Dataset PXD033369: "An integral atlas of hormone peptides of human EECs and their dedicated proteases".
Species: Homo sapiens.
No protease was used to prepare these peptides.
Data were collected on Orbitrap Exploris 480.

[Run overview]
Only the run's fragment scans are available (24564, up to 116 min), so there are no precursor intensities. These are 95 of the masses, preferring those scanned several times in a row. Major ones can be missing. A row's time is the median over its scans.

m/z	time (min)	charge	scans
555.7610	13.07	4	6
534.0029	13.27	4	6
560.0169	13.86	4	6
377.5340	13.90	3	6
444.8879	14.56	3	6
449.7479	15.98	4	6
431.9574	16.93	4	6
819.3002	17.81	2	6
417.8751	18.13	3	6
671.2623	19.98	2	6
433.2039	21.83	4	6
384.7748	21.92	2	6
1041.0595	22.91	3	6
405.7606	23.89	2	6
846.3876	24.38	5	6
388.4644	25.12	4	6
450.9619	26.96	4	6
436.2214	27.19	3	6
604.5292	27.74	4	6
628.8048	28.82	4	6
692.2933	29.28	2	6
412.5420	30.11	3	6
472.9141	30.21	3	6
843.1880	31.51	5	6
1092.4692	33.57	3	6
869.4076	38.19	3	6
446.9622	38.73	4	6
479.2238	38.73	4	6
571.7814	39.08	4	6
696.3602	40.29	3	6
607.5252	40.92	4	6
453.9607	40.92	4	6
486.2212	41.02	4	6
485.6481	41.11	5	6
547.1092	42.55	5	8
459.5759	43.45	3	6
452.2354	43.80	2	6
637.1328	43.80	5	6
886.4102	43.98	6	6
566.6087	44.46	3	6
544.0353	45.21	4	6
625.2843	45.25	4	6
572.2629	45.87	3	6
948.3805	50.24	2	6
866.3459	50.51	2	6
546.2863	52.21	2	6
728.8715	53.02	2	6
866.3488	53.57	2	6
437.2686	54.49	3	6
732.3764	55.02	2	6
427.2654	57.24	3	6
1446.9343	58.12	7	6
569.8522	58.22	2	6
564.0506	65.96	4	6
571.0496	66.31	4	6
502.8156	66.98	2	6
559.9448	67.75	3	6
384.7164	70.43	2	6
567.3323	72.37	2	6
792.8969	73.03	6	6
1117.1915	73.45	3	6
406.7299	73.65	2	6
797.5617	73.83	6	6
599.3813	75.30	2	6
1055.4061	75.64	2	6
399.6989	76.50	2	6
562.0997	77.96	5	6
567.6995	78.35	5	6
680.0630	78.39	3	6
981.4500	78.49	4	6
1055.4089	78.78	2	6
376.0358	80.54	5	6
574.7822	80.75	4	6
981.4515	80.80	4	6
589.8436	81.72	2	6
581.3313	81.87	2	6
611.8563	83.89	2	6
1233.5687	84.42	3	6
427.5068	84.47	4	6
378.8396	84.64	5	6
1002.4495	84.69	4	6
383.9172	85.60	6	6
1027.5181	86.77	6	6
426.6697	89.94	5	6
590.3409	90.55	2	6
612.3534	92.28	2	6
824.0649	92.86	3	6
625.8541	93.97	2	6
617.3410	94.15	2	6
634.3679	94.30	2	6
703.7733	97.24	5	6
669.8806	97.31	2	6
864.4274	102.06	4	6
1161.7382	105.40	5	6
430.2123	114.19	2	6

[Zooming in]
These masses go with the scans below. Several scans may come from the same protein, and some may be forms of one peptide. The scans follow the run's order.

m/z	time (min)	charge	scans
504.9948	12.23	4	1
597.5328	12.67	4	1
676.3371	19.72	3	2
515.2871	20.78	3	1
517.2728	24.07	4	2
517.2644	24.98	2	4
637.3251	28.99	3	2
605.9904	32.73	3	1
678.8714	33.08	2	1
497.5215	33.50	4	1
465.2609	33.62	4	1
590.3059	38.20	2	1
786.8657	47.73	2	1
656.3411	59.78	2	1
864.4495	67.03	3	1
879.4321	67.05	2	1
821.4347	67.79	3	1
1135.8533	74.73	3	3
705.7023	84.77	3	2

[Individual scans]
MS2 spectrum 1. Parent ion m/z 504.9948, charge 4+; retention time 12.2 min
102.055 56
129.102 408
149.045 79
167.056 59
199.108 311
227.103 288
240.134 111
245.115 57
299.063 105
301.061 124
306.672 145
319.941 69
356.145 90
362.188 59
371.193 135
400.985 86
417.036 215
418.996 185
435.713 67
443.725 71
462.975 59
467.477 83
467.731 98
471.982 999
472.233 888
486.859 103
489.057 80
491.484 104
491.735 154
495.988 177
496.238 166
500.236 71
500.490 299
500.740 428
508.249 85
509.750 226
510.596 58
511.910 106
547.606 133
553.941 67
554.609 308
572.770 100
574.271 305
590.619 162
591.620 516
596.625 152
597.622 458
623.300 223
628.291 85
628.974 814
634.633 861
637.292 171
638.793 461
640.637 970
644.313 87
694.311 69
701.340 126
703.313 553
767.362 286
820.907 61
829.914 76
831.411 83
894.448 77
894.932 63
Suggested sequence: KKEEPEPETEAVSSSQEI
How sure: low
Not ruled out: n/a
Fragment annotation:
102.055 56 Imm-E
129.102 408 b2^2
149.045 79 unknown
167.056 59 unknown
199.108 311 unknown
227.103 288 unknown
240.134 111 unknown
245.115 57 unknown
299.063 105 unknown
301.061 124 unknown
306.672 145 b5^2
319.941 69 unknown
356.145 90 unknown
362.188 59 b6-H2O^2
371.193 135 b6^2
400.985 86 unknown
417.036 215 unknown
418.996 185 unknown
435.713 67 unknown
443.725 71 unknown
462.975 59 unknown
467.477 83 unknown
467.731 98 unknown
471.982 999 unknown
472.233 888 unknown
486.859 103 unknown
489.057 80 unknown
491.484 104 unknown
491.735 154 unknown
495.988 177 unknown
496.238 166 unknown
500.236 71 unknown
500.490 299 precursor-H2O^4
500.740 428 precursor-NH3^4
508.249 85 unknown
509.750 226 unknown
510.596 58 unknown
511.910 106 unknown
547.606 133 unknown
553.941 67 unknown
554.609 308 unknown
572.770 100 unknown
574.271 305 unknown
590.619 162 unknown
591.620 516 unknown
596.625 152 unknown
597.622 458 unknown
623.300 223 unknown
628.291 85 unknown
628.974 814 unknown
634.633 861 unknown
637.292 171 unknown
638.793 461 unknown
640.637 970 unknown
644.313 87 unknown
694.311 69 unknown
701.340 126 unknown
703.313 553 unknown
767.362 286 unknown
820.907 61 unknown
829.914 76 unknown
831.411 83 unknown
894.448 77 unknown
894.932 63 unknown

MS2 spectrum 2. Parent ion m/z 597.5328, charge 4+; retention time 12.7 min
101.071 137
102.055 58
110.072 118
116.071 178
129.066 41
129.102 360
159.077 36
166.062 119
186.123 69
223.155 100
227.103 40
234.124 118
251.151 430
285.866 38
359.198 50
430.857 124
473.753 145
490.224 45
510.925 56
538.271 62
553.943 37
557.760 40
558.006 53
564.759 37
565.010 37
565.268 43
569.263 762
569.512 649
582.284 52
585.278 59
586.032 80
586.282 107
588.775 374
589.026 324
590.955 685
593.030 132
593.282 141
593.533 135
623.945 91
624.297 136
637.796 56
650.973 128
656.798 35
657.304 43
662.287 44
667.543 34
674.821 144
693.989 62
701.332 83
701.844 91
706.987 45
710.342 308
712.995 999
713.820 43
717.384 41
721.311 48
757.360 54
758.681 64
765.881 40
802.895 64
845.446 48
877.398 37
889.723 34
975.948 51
Suggested sequence: VQYGGVIQTEFDLRDSQDVM[+15.9949]A
How sure: low
Not ruled out: n/a
Fragment annotation:
101.071 137 Imm-Q
102.055 58 Imm-E
110.072 118 unknown
116.071 178 unknown
129.066 41 unknown
129.102 360 unknown
159.077 36 unknown
166.062 119 unknown
186.123 69 unknown
223.155 100 unknown
227.103 40 unknown
234.124 118 unknown
251.151 430 unknown
285.866 38 unknown
359.198 50 unknown
430.857 124 unknown
473.753 145 unknown
490.224 45 unknown
510.925 56 unknown
538.271 62 unknown
553.943 37 unknown
557.760 40 unknown
558.006 53 unknown
564.759 37 unknown
565.010 37 unknown
565.268 43 unknown
569.263 762 unknown
569.512 649 unknown
582.284 52 unknown
585.278 59 unknown
586.032 80 unknown
586.282 107 unknown
588.775 374 unknown
589.026 324 unknown
590.955 685 unknown
593.030 132 precursor-H2O^4
593.282 141 precursor-NH3^4
593.533 135 precursor-NH3^4 M+1
623.945 91 unknown
624.297 136 unknown
637.796 56 unknown
650.973 128 unknown
656.798 35 y11^2
657.304 43 y11^2 M+1
662.287 44 unknown
667.543 34 unknown
674.821 144 unknown
693.989 62 unknown
701.332 83 unknown
701.844 91 unknown
706.987 45 unknown
710.342 308 unknown
712.995 999 unknown
713.820 43 unknown
717.384 41 b7
721.311 48 y12^2
757.360 54 unknown
758.681 64 unknown
765.881 40 unknown
802.895 64 unknown
845.446 48 b8
877.398 37 unknown
889.723 34 unknown
975.948 51 unknown

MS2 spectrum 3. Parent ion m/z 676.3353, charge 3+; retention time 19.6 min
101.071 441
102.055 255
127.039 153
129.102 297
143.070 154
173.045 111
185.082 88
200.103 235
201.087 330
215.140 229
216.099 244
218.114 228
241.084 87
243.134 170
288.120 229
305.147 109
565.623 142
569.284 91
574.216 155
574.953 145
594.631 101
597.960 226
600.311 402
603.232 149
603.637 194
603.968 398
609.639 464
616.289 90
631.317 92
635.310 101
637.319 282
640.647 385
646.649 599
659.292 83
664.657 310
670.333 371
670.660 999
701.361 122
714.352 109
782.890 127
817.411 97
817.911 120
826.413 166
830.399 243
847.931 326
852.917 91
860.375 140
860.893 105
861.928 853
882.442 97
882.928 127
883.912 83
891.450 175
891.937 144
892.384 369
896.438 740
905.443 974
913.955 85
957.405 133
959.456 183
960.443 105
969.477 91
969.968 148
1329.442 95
Suggested sequence: RSLQDTEEKSRSFSASQA
How sure: high
Not ruled out: n/a
Fragment annotation:
101.071 441 Imm-Q
102.055 255 Imm-E
127.039 153 unknown
129.102 297 unknown
143.070 154 unknown
173.045 111 unknown
185.082 88 unknown
200.103 235 y2-H2O
201.087 330 y2-NH3
215.140 229 unknown
216.099 244 int. SQ
218.114 228 y2
241.084 87 unknown
243.134 170 unknown
288.120 229 y3-NH3
305.147 109 y3
565.623 142 unknown
569.284 91 unknown
574.216 155 unknown
574.953 145 unknown
594.631 101 unknown
597.960 226 unknown
600.311 402 b5
603.232 149 unknown
603.637 194 unknown
603.968 398 unknown
609.639 464 unknown
616.289 90 unknown
631.317 92 unknown
635.310 101 unknown
637.319 282 unknown
640.647 385 unknown
646.649 599 unknown
659.292 83 unknown
664.657 310 unknown
670.333 371 precursor-H2O^3
670.660 999 precursor-NH3^3
701.361 122 b6
714.352 109 y13^2
782.890 127 b13^2
817.411 97 b14-H2O^2
817.911 120 b14-H2O^2 M+1
826.413 166 b14^2
830.399 243 b7
847.931 326 unknown
852.917 91 b15-H2O^2
860.375 140 unknown
860.893 105 unknown
861.928 853 b15^2
882.442 97 unknown
882.928 127 unknown
883.912 83 y16-NH3^2
891.450 175 unknown
891.937 144 unknown
892.384 369 unknown
896.438 740 b16-H2O^2
905.443 974 b16^2
913.955 85 unknown
957.405 133 unknown
959.456 183 b8
960.443 105 unknown
969.477 91 b17^2
969.968 148 unknown
1329.442 95 unknown

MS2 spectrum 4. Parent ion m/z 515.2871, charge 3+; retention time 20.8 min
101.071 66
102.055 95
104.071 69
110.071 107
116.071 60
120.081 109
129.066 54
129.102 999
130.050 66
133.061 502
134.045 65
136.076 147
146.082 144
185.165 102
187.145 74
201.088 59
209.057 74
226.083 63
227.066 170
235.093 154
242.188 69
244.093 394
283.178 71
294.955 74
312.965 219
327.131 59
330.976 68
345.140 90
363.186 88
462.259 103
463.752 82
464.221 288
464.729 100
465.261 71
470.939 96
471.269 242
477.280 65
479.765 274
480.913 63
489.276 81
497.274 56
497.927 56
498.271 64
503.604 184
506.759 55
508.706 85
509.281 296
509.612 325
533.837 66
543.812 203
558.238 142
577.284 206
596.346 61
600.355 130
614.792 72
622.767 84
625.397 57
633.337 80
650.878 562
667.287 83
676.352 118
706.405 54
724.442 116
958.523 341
Suggested sequence: DQTLKPGKVDVKTD
How sure: high
Not ruled out: n/a
Fragment annotation:
101.071 66 Imm-Q
102.055 95 unknown
104.071 69 unknown
110.071 107 unknown
116.071 60 unknown
120.081 109 unknown
129.066 54 unknown
129.102 999 unknown
130.050 66 unknown
133.061 502 unknown
134.045 65 y1
136.076 147 unknown
146.082 144 unknown
185.165 102 unknown
187.145 74 unknown
201.088 59 unknown
209.057 74 unknown
226.083 63 b2-H2O
227.066 170 b2-NH3
235.093 154 y2
242.188 69 unknown
244.093 394 b2
283.178 71 int. KPG
294.955 74 unknown
312.965 219 unknown
327.131 59 b3-H2O
330.976 68 unknown
345.140 90 b3
363.186 88 y3
462.259 103 y4
463.752 82 unknown
464.221 288 unknown
464.729 100 unknown
465.261 71 unknown
470.939 96 unknown
471.269 242 unknown
477.280 65 unknown
479.765 274 y9^2
480.913 63 unknown
489.276 81 unknown
497.274 56 int. PGKVD
497.927 56 unknown
498.271 64 unknown
503.604 184 unknown
506.759 55 unknown
508.706 85 unknown
509.281 296 precursor-H2O^3
509.612 325 precursor-NH3^3
533.837 66 unknown
543.812 203 y10^2
558.238 142 unknown
577.284 206 y5
596.346 61 unknown
600.355 130 y11^2
614.792 72 unknown
622.767 84 unknown
625.397 57 unknown
633.337 80 unknown
650.878 562 y12^2
667.287 83 unknown
676.352 118 y6
706.405 54 unknown
724.442 116 unknown
958.523 341 y9

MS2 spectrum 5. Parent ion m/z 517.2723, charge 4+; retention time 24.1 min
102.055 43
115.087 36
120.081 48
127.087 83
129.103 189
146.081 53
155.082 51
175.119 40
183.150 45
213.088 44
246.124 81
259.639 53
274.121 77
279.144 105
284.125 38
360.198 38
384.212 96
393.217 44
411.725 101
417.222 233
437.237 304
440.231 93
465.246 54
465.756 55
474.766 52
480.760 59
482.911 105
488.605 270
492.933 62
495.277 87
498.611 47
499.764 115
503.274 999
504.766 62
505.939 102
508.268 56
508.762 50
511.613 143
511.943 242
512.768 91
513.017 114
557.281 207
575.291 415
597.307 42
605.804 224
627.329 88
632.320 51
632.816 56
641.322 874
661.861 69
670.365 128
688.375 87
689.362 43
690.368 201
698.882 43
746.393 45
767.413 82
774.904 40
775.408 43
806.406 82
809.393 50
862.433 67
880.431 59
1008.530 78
Suggested sequence: SWKPRSQQPDAPLGTGANR
How sure: high
Not ruled out: n/a
Fragment annotation:
102.055 43 unknown
115.087 36 unknown
120.081 48 unknown
127.087 83 unknown
129.103 189 unknown
146.081 53 unknown
155.082 51 unknown
175.119 40 y1
183.150 45 unknown
213.088 44 int. PD
246.124 81 a2
259.639 53 y5^2
274.121 77 b2
279.144 105 y6-H2O^2
284.125 38 int. PDA
360.198 38 y3
384.212 96 y8-H2O^2
393.217 44 y8^2
411.725 101 unknown
417.222 233 y4
437.237 304 unknown
440.231 93 unknown
465.246 54 unknown
465.756 55 unknown
474.766 52 unknown
480.760 59 unknown
482.911 105 unknown
488.605 270 unknown
492.933 62 unknown
495.277 87 unknown
498.611 47 unknown
499.764 115 b8^2
503.274 999 unknown
504.766 62 unknown
505.939 102 unknown
508.268 56 unknown
508.762 50 unknown
511.613 143 unknown
511.943 242 unknown
512.768 91 precursor-H2O^4
513.017 114 precursor-NH3^4
557.281 207 y6-H2O
575.291 415 y6
597.307 42 unknown
605.804 224 b10^2
627.329 88 unknown
632.320 51 b11-H2O^2
632.816 56 b11-H2O^2 M+1
641.322 874 b11^2
661.861 69 unknown
670.365 128 y7-H2O
688.375 87 y7
689.362 43 precursor^3
690.368 201 unknown
698.882 43 unknown
746.393 45 b13^2
767.413 82 y8-H2O
774.904 40 b14^2
775.408 43 b14^2 M+1
806.406 82 unknown
809.393 50 unknown
862.433 67 unknown
880.431 59 unknown
1008.530 78 unknown

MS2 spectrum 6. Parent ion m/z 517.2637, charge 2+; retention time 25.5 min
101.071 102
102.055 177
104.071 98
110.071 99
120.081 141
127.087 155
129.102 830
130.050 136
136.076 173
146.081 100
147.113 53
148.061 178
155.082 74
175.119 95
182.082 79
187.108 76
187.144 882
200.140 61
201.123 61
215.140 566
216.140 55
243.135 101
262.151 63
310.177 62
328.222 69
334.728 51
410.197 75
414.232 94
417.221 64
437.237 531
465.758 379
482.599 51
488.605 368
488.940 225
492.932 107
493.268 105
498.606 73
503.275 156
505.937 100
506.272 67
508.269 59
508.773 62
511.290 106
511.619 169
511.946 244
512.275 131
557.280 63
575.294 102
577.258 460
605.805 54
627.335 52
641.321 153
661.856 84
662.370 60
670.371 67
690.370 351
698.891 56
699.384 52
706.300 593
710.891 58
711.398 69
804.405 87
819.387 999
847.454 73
Suggested sequence: TLLEGEESR
How sure: fairly high
Not ruled out: n/a
Fragment annotation:
101.071 102 unknown
102.055 177 Imm-E
104.071 98 unknown
110.071 99 unknown
120.081 141 unknown
127.087 155 unknown
129.102 830 unknown
130.050 136 unknown
136.076 173 unknown
146.081 100 unknown
147.113 53 unknown
148.061 178 unknown
155.082 74 unknown
175.119 95 y1
182.082 79 unknown
187.108 76 unknown
187.144 882 a2
200.140 61 unknown
201.123 61 unknown
215.140 566 b2
216.140 55 unknown
243.135 101 unknown
262.151 63 y2
310.177 62 unknown
328.222 69 b3
334.728 51 unknown
410.197 75 y7^2
414.232 94 unknown
417.221 64 unknown
437.237 531 unknown
465.758 379 unknown
482.599 51 unknown
488.605 368 unknown
488.940 225 unknown
492.932 107 unknown
493.268 105 unknown
498.606 73 unknown
503.275 156 unknown
505.937 100 unknown
506.272 67 unknown
508.269 59 unknown
508.773 62 unknown
511.290 106 unknown
511.619 169 unknown
511.946 244 unknown
512.275 131 unknown
557.280 63 unknown
575.294 102 unknown
577.258 460 y5
605.805 54 unknown
627.335 52 unknown
641.321 153 unknown
661.856 84 unknown
662.370 60 unknown
670.371 67 unknown
690.370 351 unknown
698.891 56 unknown
699.384 52 unknown
706.300 593 y6
710.891 58 unknown
711.398 69 unknown
804.405 87 unknown
819.387 999 y7
847.454 73 unknown

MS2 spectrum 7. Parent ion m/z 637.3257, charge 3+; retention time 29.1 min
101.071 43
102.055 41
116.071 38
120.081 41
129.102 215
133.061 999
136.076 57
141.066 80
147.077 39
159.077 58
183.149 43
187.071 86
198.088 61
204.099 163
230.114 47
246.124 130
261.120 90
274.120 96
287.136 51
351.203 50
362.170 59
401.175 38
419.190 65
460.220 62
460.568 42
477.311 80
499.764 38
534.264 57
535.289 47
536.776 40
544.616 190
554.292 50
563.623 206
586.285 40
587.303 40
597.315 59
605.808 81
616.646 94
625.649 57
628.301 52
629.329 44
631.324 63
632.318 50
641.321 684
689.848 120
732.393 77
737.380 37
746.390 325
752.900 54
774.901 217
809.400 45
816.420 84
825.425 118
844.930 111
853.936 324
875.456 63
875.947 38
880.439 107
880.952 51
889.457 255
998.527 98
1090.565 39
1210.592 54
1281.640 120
Against scan 5, the neutral mass is about 156.10 Da lighter. Recurring here: that scan's b2, b8^2, b10^2, b11^2, b13^2 and b14^2. Moved by the same mass: that scan's y3 to 204.099 (y2 here), y4 to 261.120 (y3 here), y6 to 419.190 (y5 here).
Suggested sequence: SWKPRSQQPDAPLGTGAN
How sure: high
Not ruled out: n/a
Fragment annotation:
101.071 43 Imm-Q
102.055 41 unknown
116.071 38 unknown
120.081 41 unknown
129.102 215 unknown
133.061 999 y1
136.076 57 unknown
141.066 80 int. GT-H2O
147.077 39 unknown
159.077 58 int. GT
183.149 43 unknown
187.071 86 y2-NH3
198.088 61 unknown
204.099 163 y2
230.114 47 int. TGA
246.124 130 a2
261.120 90 y3
274.120 96 b2
287.136 51 int. GTGA
351.203 50 unknown
362.170 59 y4
401.175 38 y5-H2O
419.190 65 y5
460.220 62 unknown
460.568 42 unknown
477.311 80 unknown
499.764 38 b8^2
534.264 57 unknown
535.289 47 unknown
536.776 40 unknown
544.616 190 unknown
554.292 50 unknown
563.623 206 unknown
586.285 40 unknown
587.303 40 unknown
597.315 59 int. PRSQQ
605.808 81 b10^2
616.646 94 unknown
625.649 57 unknown
628.301 52 unknown
629.329 44 y7
631.324 63 precursor-H2O^3
632.318 50 b11-H2O^2
641.321 684 b11^2
689.848 120 b12^2
732.393 77 unknown
737.380 37 b13-H2O^2
746.390 325 b13^2
752.900 54 unknown
774.901 217 b14^2
809.400 45 unknown
816.420 84 b15-H2O^2
825.425 118 b15^2
844.930 111 b16-H2O^2
853.936 324 b16^2
875.456 63 unknown
875.947 38 unknown
880.439 107 unknown
880.952 51 unknown
889.457 255 b17^2
998.527 98 b8
1090.565 39 unknown
1210.592 54 b10
1281.640 120 b11

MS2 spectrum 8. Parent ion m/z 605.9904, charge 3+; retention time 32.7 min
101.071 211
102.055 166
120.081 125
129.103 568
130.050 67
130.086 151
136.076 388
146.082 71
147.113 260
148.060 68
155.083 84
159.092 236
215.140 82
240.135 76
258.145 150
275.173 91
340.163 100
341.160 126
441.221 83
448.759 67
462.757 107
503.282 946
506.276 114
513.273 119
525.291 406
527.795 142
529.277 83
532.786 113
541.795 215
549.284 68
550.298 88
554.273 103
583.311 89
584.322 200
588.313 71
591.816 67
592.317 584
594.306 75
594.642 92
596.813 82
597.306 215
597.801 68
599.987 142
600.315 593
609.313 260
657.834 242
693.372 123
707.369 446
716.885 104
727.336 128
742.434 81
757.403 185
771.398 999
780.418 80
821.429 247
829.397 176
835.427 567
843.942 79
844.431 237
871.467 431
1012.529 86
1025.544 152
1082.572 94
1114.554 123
Suggested sequence: [+42.0106]-ANRGPAYGLSREVQQK
How sure: high
Not ruled out: n/a
Fragment annotation:
101.071 211 Imm-Q
102.055 166 Imm-E
120.081 125 unknown
129.103 568 y1-H2O
130.050 67 unknown
130.086 151 y1-NH3
136.076 388 Imm-Y
146.082 71 unknown
147.113 260 y1
148.060 68 unknown
155.083 84 unknown
159.092 236 unknown
215.140 82 unknown
240.135 76 unknown
258.145 150 y2-NH3
275.173 91 y2
340.163 100 unknown
341.160 126 unknown
441.221 83 b4
448.759 67 unknown
462.757 107 unknown
503.282 946 unknown
506.276 114 unknown
513.273 119 unknown
525.291 406 unknown
527.795 142 unknown
529.277 83 unknown
532.786 113 unknown
541.795 215 unknown
549.284 68 unknown
550.298 88 unknown
554.273 103 unknown
583.311 89 unknown
584.322 200 unknown
588.313 71 unknown
591.816 67 unknown
592.317 584 unknown
594.306 75 unknown
594.642 92 unknown
596.813 82 unknown
597.306 215 unknown
597.801 68 unknown
599.987 142 precursor-H2O^3
600.315 593 precursor-NH3^3
609.313 260 b6
657.834 242 b12^2
693.372 123 unknown
707.369 446 b13^2
716.885 104 y13^2
727.336 128 unknown
742.434 81 unknown
757.403 185 unknown
771.398 999 b14^2
780.418 80 unknown
821.429 247 unknown
829.397 176 b8
835.427 567 b15^2
843.942 79 unknown
844.431 237 unknown
871.467 431 unknown
1012.529 86 unknown
1025.544 152 unknown
1082.572 94 unknown
1114.554 123 unknown

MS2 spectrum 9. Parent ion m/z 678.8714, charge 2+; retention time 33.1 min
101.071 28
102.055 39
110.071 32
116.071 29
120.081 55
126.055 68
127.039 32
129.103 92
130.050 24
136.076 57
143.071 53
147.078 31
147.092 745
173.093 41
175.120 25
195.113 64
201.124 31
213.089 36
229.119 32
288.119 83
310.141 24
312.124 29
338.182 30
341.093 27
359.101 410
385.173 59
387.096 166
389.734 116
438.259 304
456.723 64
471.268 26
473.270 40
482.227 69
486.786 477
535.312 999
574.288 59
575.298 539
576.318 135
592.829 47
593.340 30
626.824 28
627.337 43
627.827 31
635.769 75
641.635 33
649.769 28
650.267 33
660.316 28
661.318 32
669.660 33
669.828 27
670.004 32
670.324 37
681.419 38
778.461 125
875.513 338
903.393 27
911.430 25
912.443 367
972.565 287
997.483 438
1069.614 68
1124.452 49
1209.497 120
Suggested sequence: TADPPPPPLPAER-[-0.9840]
How sure: high
Not ruled out: n/a
Fragment annotation:
101.071 28 unknown
102.055 39 Imm-E
110.071 32 unknown
116.071 29 unknown
120.081 55 unknown
126.055 68 unknown
127.039 32 unknown
129.103 92 unknown
130.050 24 unknown
136.076 57 unknown
143.071 53 unknown
147.078 31 unknown
147.092 745 unknown
173.093 41 b2
175.120 25 unknown
195.113 64 int. PP
201.124 31 unknown
213.089 36 int. DP
229.119 32 unknown
288.119 83 b3
310.141 24 int. DPP
312.124 29 unknown
338.182 30 unknown
341.093 27 unknown
359.101 410 unknown
385.173 59 b4
387.096 166 unknown
389.734 116 y7^2
438.259 304 y8^2
456.723 64 unknown
471.268 26 y4
473.270 40 unknown
482.227 69 b5
486.786 477 y9^2
535.312 999 y10^2
574.288 59 unknown
575.298 539 unknown
576.318 135 unknown
592.829 47 y11^2
593.340 30 unknown
626.824 28 unknown
627.337 43 unknown
627.827 31 unknown
635.769 75 unknown
641.635 33 unknown
649.769 28 unknown
650.267 33 unknown
660.316 28 unknown
661.318 32 unknown
669.660 33 unknown
669.828 27 unknown
670.004 32 unknown
670.324 37 unknown
681.419 38 unknown
778.461 125 y7
875.513 338 y8
903.393 27 unknown
911.430 25 unknown
912.443 367 unknown
972.565 287 y9
997.483 438 unknown
1069.614 68 y10
1124.452 49 unknown
1209.497 120 unknown

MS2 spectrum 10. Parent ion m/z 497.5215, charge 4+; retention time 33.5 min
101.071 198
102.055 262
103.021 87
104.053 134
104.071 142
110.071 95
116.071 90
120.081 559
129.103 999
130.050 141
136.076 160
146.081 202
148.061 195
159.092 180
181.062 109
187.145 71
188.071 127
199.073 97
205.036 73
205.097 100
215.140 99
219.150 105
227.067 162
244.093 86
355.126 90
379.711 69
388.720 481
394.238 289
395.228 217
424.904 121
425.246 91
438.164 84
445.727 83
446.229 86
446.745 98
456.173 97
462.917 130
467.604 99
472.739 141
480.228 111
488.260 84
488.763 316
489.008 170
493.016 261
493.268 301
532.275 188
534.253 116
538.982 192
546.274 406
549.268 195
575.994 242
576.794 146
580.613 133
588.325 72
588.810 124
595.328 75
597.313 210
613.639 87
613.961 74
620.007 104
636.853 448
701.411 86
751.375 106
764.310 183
Suggested sequence: EDQTLKPGKVDVKTDKW
How sure: high
Not ruled out: n/a
Fragment annotation:
101.071 198 Imm-Q
102.055 262 a1
103.021 87 unknown
104.053 134 unknown
104.071 142 unknown
110.071 95 unknown
116.071 90 unknown
120.081 559 unknown
129.103 999 unknown
130.050 141 unknown
136.076 160 unknown
146.081 202 unknown
148.061 195 unknown
159.092 180 Imm-W
181.062 109 unknown
187.145 71 unknown
188.071 127 unknown
199.073 97 unknown
205.036 73 unknown
205.097 100 y1
215.140 99 unknown
219.150 105 unknown
227.067 162 b2-H2O
244.093 86 unknown
355.126 90 b3-H2O
379.711 69 y6-H2O^2
388.720 481 y6^2
394.238 289 unknown
395.228 217 unknown
424.904 121 y11^3
425.246 91 unknown
438.164 84 unknown
445.727 83 unknown
446.229 86 y7^2
446.745 98 unknown
456.173 97 b4-H2O
462.917 130 unknown
467.604 99 y12^3
472.739 141 unknown
480.228 111 unknown
488.260 84 unknown
488.763 316 unknown
489.008 170 unknown
493.016 261 precursor-H2O^4
493.268 301 precursor-H2O^4 M+1
532.275 188 unknown
534.253 116 unknown
538.982 192 y14^3
546.274 406 unknown
549.268 195 y4
575.994 242 unknown
576.794 146 unknown
580.613 133 unknown
588.325 72 y10^2
588.810 124 unknown
595.328 75 unknown
597.313 210 b11-H2O^2
613.639 87 unknown
613.961 74 unknown
620.007 104 y16^3
636.853 448 y11^2
701.411 86 unknown
751.375 106 unknown
764.310 183 unknown

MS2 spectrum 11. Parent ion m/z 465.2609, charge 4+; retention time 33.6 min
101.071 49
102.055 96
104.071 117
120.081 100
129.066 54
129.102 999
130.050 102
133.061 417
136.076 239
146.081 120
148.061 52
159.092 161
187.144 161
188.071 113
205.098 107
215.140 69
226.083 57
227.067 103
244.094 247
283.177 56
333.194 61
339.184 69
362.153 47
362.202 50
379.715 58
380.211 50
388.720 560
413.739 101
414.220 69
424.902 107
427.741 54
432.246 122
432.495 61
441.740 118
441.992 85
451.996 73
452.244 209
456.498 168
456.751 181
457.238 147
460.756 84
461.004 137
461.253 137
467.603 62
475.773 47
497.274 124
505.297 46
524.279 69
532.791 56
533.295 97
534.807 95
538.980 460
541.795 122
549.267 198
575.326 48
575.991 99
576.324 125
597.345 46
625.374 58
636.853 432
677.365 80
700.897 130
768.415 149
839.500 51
Against scan 10, the neutral mass is about 129.04 Da lighter. Shared peaks include that scan's y1, y4, y6^2, y11^2, y11^3, y12^3 and y14^3.
Suggested sequence: DQTLKPGKVDVKTDKW
How sure: high
Not ruled out: n/a
Fragment annotation:
101.071 49 Imm-Q
102.055 96 unknown
104.071 117 unknown
120.081 100 unknown
129.066 54 unknown
129.102 999 unknown
130.050 102 unknown
133.061 417 unknown
136.076 239 unknown
146.081 120 unknown
148.061 52 unknown
159.092 161 Imm-W
187.144 161 unknown
188.071 113 unknown
205.098 107 y1
215.140 69 unknown
226.083 57 b2-H2O
227.067 103 b2-NH3
244.094 247 b2
283.177 56 int. KPG
333.194 61 y2
339.184 69 y5^2
362.153 47 unknown
362.202 50 unknown
379.715 58 y6-H2O^2
380.211 50 y6-NH3^2
388.720 560 y6^2
413.739 101 unknown
414.220 69 unknown
424.902 107 y11^3
427.741 54 unknown
432.246 122 unknown
432.495 61 unknown
441.740 118 unknown
441.992 85 unknown
451.996 73 unknown
452.244 209 unknown
456.498 168 unknown
456.751 181 unknown
457.238 147 unknown
460.756 84 precursor-H2O^4
461.004 137 precursor-NH3^4
461.253 137 precursor-NH3^4 M+1
467.603 62 y12^3
475.773 47 b9-NH3^2
497.274 124 int. PGKVD
505.297 46 y13^3
524.279 69 unknown
532.791 56 b10-H2O^2
533.295 97 unknown
534.807 95 unknown
538.980 460 y14^3
541.795 122 b10^2
549.267 198 y4
575.326 48 unknown
575.991 99 unknown
576.324 125 unknown
597.345 46 unknown
625.374 58 unknown
636.853 432 y11^2
677.365 80 y5
700.897 130 y12^2
768.415 149 unknown
839.500 51 unknown

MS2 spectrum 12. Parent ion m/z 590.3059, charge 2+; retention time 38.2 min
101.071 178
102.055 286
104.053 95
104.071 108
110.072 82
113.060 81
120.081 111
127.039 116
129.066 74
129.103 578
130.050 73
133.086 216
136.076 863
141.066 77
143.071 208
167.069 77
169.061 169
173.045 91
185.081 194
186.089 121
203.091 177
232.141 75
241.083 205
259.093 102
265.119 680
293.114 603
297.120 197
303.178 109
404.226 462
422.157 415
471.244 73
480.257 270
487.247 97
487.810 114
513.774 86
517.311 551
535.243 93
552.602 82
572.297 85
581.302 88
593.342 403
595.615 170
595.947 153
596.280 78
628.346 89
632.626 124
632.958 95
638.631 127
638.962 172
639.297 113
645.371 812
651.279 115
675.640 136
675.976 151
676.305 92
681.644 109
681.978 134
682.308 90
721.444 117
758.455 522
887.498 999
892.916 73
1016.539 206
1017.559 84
Suggested sequence: YEELQITAGR
How sure: high
Not ruled out: n/a
Fragment annotation:
101.071 178 Imm-Q
102.055 286 Imm-E
104.053 95 unknown
104.071 108 unknown
110.072 82 unknown
113.060 81 unknown
120.081 111 unknown
127.039 116 unknown
129.066 74 int. AG
129.103 578 unknown
130.050 73 unknown
133.086 216 unknown
136.076 863 Imm-Y
141.066 77 unknown
143.071 208 unknown
167.069 77 unknown
169.061 169 unknown
173.045 91 unknown
185.081 194 unknown
186.089 121 unknown
203.091 177 unknown
232.141 75 y2
241.083 205 int. EE-H2O
259.093 102 int. EE
265.119 680 a2
293.114 603 b2
297.120 197 unknown
303.178 109 y3
404.226 462 y4
422.157 415 b3
471.244 73 unknown
480.257 270 unknown
487.247 97 unknown
487.810 114 unknown
513.774 86 unknown
517.311 551 y5
535.243 93 b4
552.602 82 unknown
572.297 85 unknown
581.302 88 precursor-H2O^2
593.342 403 unknown
595.615 170 unknown
595.947 153 unknown
596.280 78 unknown
628.346 89 y6-NH3
632.626 124 unknown
632.958 95 unknown
638.631 127 unknown
638.962 172 unknown
639.297 113 unknown
645.371 812 y6
651.279 115 unknown
675.640 136 unknown
675.976 151 unknown
676.305 92 unknown
681.644 109 unknown
681.978 134 unknown
682.308 90 unknown
721.444 117 unknown
758.455 522 y7
887.498 999 y8
892.916 73 unknown
1016.539 206 y9
1017.559 84 unknown

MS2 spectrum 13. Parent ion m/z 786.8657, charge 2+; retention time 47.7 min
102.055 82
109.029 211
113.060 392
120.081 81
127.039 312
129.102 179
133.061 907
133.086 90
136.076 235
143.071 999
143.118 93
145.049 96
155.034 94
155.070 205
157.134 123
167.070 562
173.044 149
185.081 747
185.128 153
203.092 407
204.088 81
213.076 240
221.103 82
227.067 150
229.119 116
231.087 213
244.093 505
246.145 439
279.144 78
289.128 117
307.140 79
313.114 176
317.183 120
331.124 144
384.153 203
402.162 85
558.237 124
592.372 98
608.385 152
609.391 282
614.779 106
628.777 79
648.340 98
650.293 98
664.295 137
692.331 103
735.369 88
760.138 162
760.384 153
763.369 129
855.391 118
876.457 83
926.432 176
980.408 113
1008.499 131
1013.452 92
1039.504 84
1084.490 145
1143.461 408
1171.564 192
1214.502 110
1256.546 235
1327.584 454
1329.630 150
Suggested sequence: DQSAYDGKDYIALN
How sure: high
Not ruled out: n/a
Fragment annotation:
102.055 82 unknown
109.029 211 unknown
113.060 392 unknown
120.081 81 unknown
127.039 312 unknown
129.102 179 unknown
133.061 907 y1
133.086 90 unknown
136.076 235 Imm-Y
143.071 999 unknown
143.118 93 unknown
145.049 96 unknown
155.034 94 unknown
155.070 205 unknown
157.134 123 unknown
167.070 562 unknown
173.044 149 unknown
185.081 747 unknown
185.128 153 unknown
203.092 407 unknown
204.088 81 unknown
213.076 240 unknown
221.103 82 unknown
227.067 150 b2-NH3
229.119 116 y2-NH3
231.087 213 unknown
244.093 505 b2
246.145 439 y2
279.144 78 unknown
289.128 117 unknown
307.140 79 unknown
313.114 176 b3-H2O
317.183 120 y3
331.124 144 b3
384.153 203 b4-H2O
402.162 85 b4
558.237 124 unknown
592.372 98 unknown
608.385 152 unknown
609.391 282 unknown
614.779 106 unknown
628.777 79 b11^2
648.340 98 unknown
650.293 98 unknown
664.295 137 b12^2
692.331 103 unknown
735.369 88 unknown
760.138 162 unknown
760.384 153 unknown
763.369 129 unknown
855.391 118 unknown
876.457 83 unknown
926.432 176 unknown
980.408 113 unknown
1008.499 131 y9
1013.452 92 unknown
1039.504 84 unknown
1084.490 145 unknown
1143.461 408 b10
1171.564 192 y10
1214.502 110 unknown
1256.546 235 b11
1327.584 454 b12
1329.630 150 y12

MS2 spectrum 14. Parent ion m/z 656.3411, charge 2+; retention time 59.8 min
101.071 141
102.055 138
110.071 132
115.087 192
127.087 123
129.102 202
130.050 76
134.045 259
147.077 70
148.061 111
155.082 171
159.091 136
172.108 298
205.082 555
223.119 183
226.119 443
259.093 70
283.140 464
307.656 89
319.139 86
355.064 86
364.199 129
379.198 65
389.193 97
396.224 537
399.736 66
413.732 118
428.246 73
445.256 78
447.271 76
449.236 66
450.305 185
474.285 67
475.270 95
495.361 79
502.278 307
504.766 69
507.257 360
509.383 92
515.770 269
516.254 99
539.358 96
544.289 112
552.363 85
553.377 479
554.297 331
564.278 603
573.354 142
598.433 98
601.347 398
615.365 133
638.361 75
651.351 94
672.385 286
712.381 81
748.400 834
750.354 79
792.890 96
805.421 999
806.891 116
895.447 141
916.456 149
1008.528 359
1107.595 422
Suggested sequence: [-17.0265]-QLGPQGPPHLVAD
How sure: high
Not ruled out: n/a
Fragment annotation:
101.071 141 Imm-Q
102.055 138 unknown
110.071 132 Imm-H
115.087 192 unknown
127.087 123 int. GP-CO
129.102 202 unknown
130.050 76 unknown
134.045 259 y1
147.077 70 unknown
148.061 111 unknown
155.082 171 int. GP
159.091 136 unknown
172.108 298 unknown
205.082 555 y2
223.119 183 unknown
226.119 443 int. PQ
259.093 70 unknown
283.140 464 int. GPQ
307.656 89 unknown
319.139 86 unknown
355.064 86 unknown
364.199 129 unknown
379.198 65 b4
389.193 97 int. GPPH
396.224 537 int. LGPQ
399.736 66 unknown
413.732 118 unknown
428.246 73 unknown
445.256 78 int. PPHL
447.271 76 int. PHLV
449.236 66 unknown
450.305 185 unknown
474.285 67 unknown
475.270 95 unknown
495.361 79 unknown
502.278 307 unknown
504.766 69 b10^2
507.257 360 b5
509.383 92 unknown
515.770 269 y10^2
516.254 99 unknown
539.358 96 unknown
544.289 112 unknown
552.363 85 unknown
553.377 479 unknown
554.297 331 y5
564.278 603 b6
573.354 142 unknown
598.433 98 unknown
601.347 398 unknown
615.365 133 int. PPHLVA
638.361 75 unknown
651.351 94 y6
672.385 286 unknown
712.381 81 unknown
748.400 834 y7
750.354 79 unknown
792.890 96 unknown
805.421 999 y8
806.891 116 unknown
895.447 141 b9
916.456 149 y9-NH3
1008.528 359 b10
1107.595 422 b11

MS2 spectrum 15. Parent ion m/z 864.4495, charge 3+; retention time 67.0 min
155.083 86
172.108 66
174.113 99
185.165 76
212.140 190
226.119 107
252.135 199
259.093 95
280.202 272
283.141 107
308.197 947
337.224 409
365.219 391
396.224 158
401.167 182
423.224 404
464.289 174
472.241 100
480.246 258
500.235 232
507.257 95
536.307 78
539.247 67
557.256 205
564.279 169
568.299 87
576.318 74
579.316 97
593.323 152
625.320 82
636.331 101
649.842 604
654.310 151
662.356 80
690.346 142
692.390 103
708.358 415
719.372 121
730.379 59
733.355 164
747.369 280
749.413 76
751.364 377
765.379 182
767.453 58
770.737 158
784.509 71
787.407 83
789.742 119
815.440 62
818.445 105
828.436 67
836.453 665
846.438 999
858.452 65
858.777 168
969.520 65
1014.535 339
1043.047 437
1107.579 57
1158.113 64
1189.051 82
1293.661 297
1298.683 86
Suggested sequence: [-17.0265]-QLGPQGPPHLVADPSKKQGPWLEE
How sure: low
Not ruled out: n/a
Fragment annotation:
155.083 86 unknown
172.108 66 unknown
174.113 99 unknown
185.165 76 unknown
212.140 190 unknown
226.119 107 unknown
252.135 199 int. GPP
259.093 95 y2-H2O
280.202 272 unknown
283.141 107 int. GPQ
308.197 947 unknown
337.224 409 unknown
365.219 391 unknown
396.224 158 int. LGPQ
401.167 182 unknown
423.224 404 unknown
464.289 174 unknown
472.241 100 unknown
480.246 258 unknown
500.235 232 unknown
507.257 95 b5
536.307 78 unknown
539.247 67 unknown
557.256 205 unknown
564.279 169 b6
568.299 87 unknown
576.318 74 unknown
579.316 97 unknown
593.323 152 unknown
625.320 82 unknown
636.331 101 unknown
649.842 604 y11^2
654.310 151 unknown
662.356 80 unknown
690.346 142 unknown
692.390 103 unknown
708.358 415 unknown
719.372 121 unknown
730.379 59 b15-H2O^2
733.355 164 unknown
747.369 280 unknown
749.413 76 unknown
751.364 377 unknown
765.379 182 unknown
767.453 58 unknown
770.737 158 y21^3
784.509 71 unknown
787.407 83 unknown
789.742 119 y22^3
815.440 62 unknown
818.445 105 unknown
828.436 67 unknown
836.453 665 unknown
846.438 999 unknown
858.452 65 precursor-H2O^3
858.777 168 precursor-NH3^3
969.520 65 unknown
1014.535 339 y18^2
1043.047 437 y19^2
1107.579 57 unknown
1158.113 64 b22^2
1189.051 82 unknown
1293.661 297 b13
1298.683 86 y11

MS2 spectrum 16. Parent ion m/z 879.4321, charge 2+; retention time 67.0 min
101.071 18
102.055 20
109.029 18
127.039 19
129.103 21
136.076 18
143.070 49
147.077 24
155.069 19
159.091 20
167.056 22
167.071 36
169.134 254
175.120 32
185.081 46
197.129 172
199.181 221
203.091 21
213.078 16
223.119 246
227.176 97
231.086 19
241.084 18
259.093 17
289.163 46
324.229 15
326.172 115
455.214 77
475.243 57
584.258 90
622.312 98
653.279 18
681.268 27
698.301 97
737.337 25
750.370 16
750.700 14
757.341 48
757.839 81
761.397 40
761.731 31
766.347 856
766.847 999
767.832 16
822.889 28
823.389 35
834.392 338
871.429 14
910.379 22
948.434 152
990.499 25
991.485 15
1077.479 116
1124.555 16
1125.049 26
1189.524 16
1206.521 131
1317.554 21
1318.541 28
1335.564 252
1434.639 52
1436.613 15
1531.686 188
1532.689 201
Suggested sequence: IIPVEEENPDFWNR
How sure: high
Not ruled out: n/a
Fragment annotation:
101.071 18 unknown
102.055 20 Imm-E
109.029 18 unknown
127.039 19 unknown
129.103 21 unknown
136.076 18 unknown
143.070 49 unknown
147.077 24 unknown
155.069 19 unknown
159.091 20 Imm-W
167.056 22 unknown
167.071 36 unknown
169.134 254 int. PV-CO
175.120 32 y1
185.081 46 unknown
197.129 172 int. PV
199.181 221 a2
203.091 21 unknown
213.078 16 unknown
223.119 246 unknown
227.176 97 b2
231.086 19 unknown
241.084 18 int. EE-H2O
259.093 17 int. EE
289.163 46 y2
324.229 15 b3
326.172 115 int. PVE
455.214 77 int. PVEE
475.243 57 y3
584.258 90 int. PVEEE
622.312 98 y4
653.279 18 unknown
681.268 27 unknown
698.301 97 int. PVEEEN
737.337 25 y5
750.370 16 unknown
750.700 14 unknown
757.341 48 y12-H2O^2
757.839 81 y12-NH3^2
761.397 40 unknown
761.731 31 unknown
766.347 856 y12^2
766.847 999 y12^2 M+1
767.832 16 unknown
822.889 28 y13^2
823.389 35 y13^2 M+1
834.392 338 y6
871.429 14 unknown
910.379 22 unknown
948.434 152 y7
990.499 25 unknown
991.485 15 unknown
1077.479 116 y8
1124.555 16 unknown
1125.049 26 unknown
1189.524 16 unknown
1206.521 131 y9
1317.554 21 y10-H2O
1318.541 28 y10-NH3
1335.564 252 y10
1434.639 52 y11
1436.613 15 unknown
1531.686 188 y12
1532.689 201 y12 M+1

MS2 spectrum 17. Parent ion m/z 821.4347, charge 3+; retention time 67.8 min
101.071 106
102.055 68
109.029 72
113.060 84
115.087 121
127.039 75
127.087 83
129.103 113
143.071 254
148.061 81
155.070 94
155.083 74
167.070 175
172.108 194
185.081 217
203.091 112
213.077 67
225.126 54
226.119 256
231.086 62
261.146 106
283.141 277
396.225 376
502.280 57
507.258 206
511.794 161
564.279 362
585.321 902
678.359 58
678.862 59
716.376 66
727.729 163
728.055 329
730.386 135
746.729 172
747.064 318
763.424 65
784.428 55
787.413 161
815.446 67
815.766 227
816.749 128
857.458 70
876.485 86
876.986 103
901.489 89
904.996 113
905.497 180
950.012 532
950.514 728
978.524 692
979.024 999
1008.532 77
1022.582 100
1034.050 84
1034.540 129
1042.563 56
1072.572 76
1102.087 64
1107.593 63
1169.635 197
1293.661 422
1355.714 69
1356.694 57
Compared with scan 14, the neutral mass is about 1150.61 Da heavier. Shared peaks include that scan's b5, b6, b10 and b11. Moved by the same mass: scan 14's y2 to 1355.714 (y12 here).
Suggested sequence: [-17.0265]-QLGPQGPPHLVADPSKKQGPWLE
How sure: high
Not ruled out: n/a
Fragment annotation:
101.071 106 Imm-Q
102.055 68 Imm-E
109.029 72 unknown
113.060 84 unknown
115.087 121 unknown
127.039 75 unknown
127.087 83 unknown
129.103 113 unknown
143.071 254 unknown
148.061 81 y1
155.070 94 unknown
155.083 74 unknown
167.070 175 unknown
172.108 194 unknown
185.081 217 unknown
203.091 112 unknown
213.077 67 unknown
225.126 54 b2
226.119 256 unknown
231.086 62 unknown
261.146 106 y2
283.141 277 int. GPQ
396.225 376 int. LGPQ
502.280 57 unknown
507.258 206 b5
511.794 161 unknown
564.279 362 b6
585.321 902 y10^2
678.359 58 y12^2
678.862 59 y12^2 M+1
716.376 66 unknown
727.729 163 unknown
728.055 329 unknown
730.386 135 unknown
746.729 172 y21^3
747.064 318 y21^3 M+1
763.424 65 unknown
784.428 55 y14^2
787.413 161 unknown
815.446 67 unknown
815.766 227 precursor-NH3^3
816.749 128 unknown
857.458 70 y7
876.485 86 unknown
876.986 103 unknown
901.489 89 y16^2
904.996 113 unknown
905.497 180 unknown
950.012 532 y17^2
950.514 728 y17^2 M+1
978.524 692 y18^2
979.024 999 y18^2 M+1
1008.532 77 b10
1022.582 100 unknown
1034.050 84 y19-NH3^2
1034.540 129 unknown
1042.563 56 y19^2
1072.572 76 y9
1102.087 64 unknown
1107.593 63 b11
1169.635 197 y10
1293.661 422 b13
1355.714 69 y12
1356.694 57 unknown

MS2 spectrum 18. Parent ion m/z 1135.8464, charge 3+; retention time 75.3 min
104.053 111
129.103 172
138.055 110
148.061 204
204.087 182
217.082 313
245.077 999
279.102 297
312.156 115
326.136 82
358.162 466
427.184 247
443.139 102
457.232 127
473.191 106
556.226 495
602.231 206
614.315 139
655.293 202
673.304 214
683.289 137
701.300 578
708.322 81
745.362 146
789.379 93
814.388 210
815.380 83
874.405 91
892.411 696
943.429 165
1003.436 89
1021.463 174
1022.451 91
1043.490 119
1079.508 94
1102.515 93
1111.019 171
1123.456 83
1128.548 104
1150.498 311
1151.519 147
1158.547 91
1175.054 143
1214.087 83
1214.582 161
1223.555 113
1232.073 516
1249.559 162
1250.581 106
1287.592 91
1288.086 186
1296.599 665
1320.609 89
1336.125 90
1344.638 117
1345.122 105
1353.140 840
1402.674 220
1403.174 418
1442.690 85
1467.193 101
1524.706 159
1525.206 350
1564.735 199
Suggested sequence: no reliable match

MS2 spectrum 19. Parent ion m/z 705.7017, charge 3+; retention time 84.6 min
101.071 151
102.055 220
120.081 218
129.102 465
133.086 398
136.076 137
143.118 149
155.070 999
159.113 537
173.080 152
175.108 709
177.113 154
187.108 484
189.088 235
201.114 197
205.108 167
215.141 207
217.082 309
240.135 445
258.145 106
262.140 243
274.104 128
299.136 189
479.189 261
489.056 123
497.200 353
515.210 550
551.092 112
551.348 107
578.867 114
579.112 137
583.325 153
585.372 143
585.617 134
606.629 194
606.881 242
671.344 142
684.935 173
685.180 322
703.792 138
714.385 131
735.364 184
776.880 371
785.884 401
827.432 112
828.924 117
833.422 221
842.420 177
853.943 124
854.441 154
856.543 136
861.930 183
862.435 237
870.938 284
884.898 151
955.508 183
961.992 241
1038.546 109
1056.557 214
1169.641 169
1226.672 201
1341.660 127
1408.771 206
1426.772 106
Suggested sequence: SEGPGSPPPYKMIQTIGLSVG
How sure: high
Not ruled out: n/a
Fragment annotation:
101.071 151 Imm-Q
102.055 220 Imm-E
120.081 218 unknown
129.102 465 unknown
133.086 398 unknown
136.076 137 Imm-Y
143.118 149 unknown
155.070 999 unknown
159.113 537 unknown
173.080 152 unknown
175.108 709 y2
177.113 154 unknown
187.108 484 unknown
189.088 235 a2
201.114 197 unknown
205.108 167 unknown
215.141 207 unknown
217.082 309 b2
240.135 445 int. GLS-H2O
258.145 106 int. GLS
262.140 243 y3
274.104 128 b3
299.136 189 int. GPGS
479.189 261 unknown
489.056 123 unknown
497.200 353 b6-H2O
515.210 550 b6
551.092 112 unknown
551.348 107 unknown
578.867 114 unknown
579.112 137 unknown
583.325 153 int. PPPYK
585.372 143 unknown
585.617 134 unknown
606.629 194 unknown
606.881 242 unknown
671.344 142 unknown
684.935 173 unknown
685.180 322 unknown
703.792 138 unknown
714.385 131 unknown
735.364 184 b14^2
776.880 371 b15-H2O^2
785.884 401 b15^2
827.432 112 unknown
828.924 117 unknown
833.422 221 b16-H2O^2
842.420 177 b16^2
853.943 124 unknown
854.441 154 unknown
856.543 136 unknown
861.930 183 b17-H2O^2
862.435 237 b17-H2O^2 M+1
870.938 284 b17^2
884.898 151 unknown
955.508 183 unknown
961.992 241 b19-H2O^2
1038.546 109 unknown
1056.557 214 unknown
1169.641 169 unknown
1226.672 201 unknown
1341.660 127 b13
1408.771 206 unknown
1426.772 106 unknown

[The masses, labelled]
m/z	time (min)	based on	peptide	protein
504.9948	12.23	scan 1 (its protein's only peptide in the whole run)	KKEEPEPETEAVSSSQEI (uncertain)	ZMYND11, if the peptide is right (rests on one peptide)
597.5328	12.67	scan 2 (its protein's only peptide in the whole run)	VQYGGVIQTEFDLRDSQDVM[+15.9949]A (uncertain)	ITGAE, if the peptide is right (rests on one peptide)
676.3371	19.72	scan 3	RSLQDTEEKSRSFSASQA	GCG
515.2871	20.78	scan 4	DQTLKPGKVDVKTD	MIA
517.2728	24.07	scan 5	SWKPRSQQPDAPLGTGANR	GAST
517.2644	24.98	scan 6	TLLEGEESR	KRT1 (or a close relative), a contaminant
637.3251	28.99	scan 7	SWKPRSQQPDAPLGTGAN	GAST
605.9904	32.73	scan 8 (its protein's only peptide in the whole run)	[+42.0106]-ANRGPAYGLSREVQQK	TAGLN2 (rests on one peptide)
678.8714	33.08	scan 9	TADPPPPPLPAER-[-0.9840]	LFNG
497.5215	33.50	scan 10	EDQTLKPGKVDVKTDKW	MIA
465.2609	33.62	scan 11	DQTLKPGKVDVKTDKW	MIA
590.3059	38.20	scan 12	YEELQITAGR	KRT1 (or a close relative), a contaminant
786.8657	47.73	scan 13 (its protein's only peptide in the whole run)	DQSAYDGKDYIALN	HLA-C (rests on one peptide)
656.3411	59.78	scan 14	[-17.0265]-QLGPQGPPHLVAD	GAST
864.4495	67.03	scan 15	[-17.0265]-QLGPQGPPHLVADPSKKQGPWLEE (uncertain)	GAST, if the peptide is right
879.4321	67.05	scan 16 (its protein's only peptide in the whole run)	IIPVEEENPDFWNR	ALPP (or a close relative) (rests on one peptide)
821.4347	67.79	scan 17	[-17.0265]-QLGPQGPPHLVADPSKKQGPWLE	GAST
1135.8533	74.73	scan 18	not assigned	-
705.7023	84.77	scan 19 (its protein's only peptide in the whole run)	SEGPGSPPPYKMIQTIGLSVG	PTK7 (rests on one peptide)

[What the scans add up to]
- Scans 4, 10 and 11: 3 peptides of Melanoma-derived growth regulatory protein (MIA, Q16674). These scans cover residues 110-126 of its 131 residues.
- Scans 5, 7, 14 and 17: 4 peptides of Gastrin (GAST, P01350). These scans cover residues 22-40 and 59-81 of its 101 residues. Scan 15 may belong here too.
- Scans 6 and 12: 2 peptides of Keratin, type II cytoskeletal 1 (KRT1, P04264), a common contaminant. These scans cover residues 377-386 and 484-492 of its 644 residues. 1 of the peptides could also come from a close relative.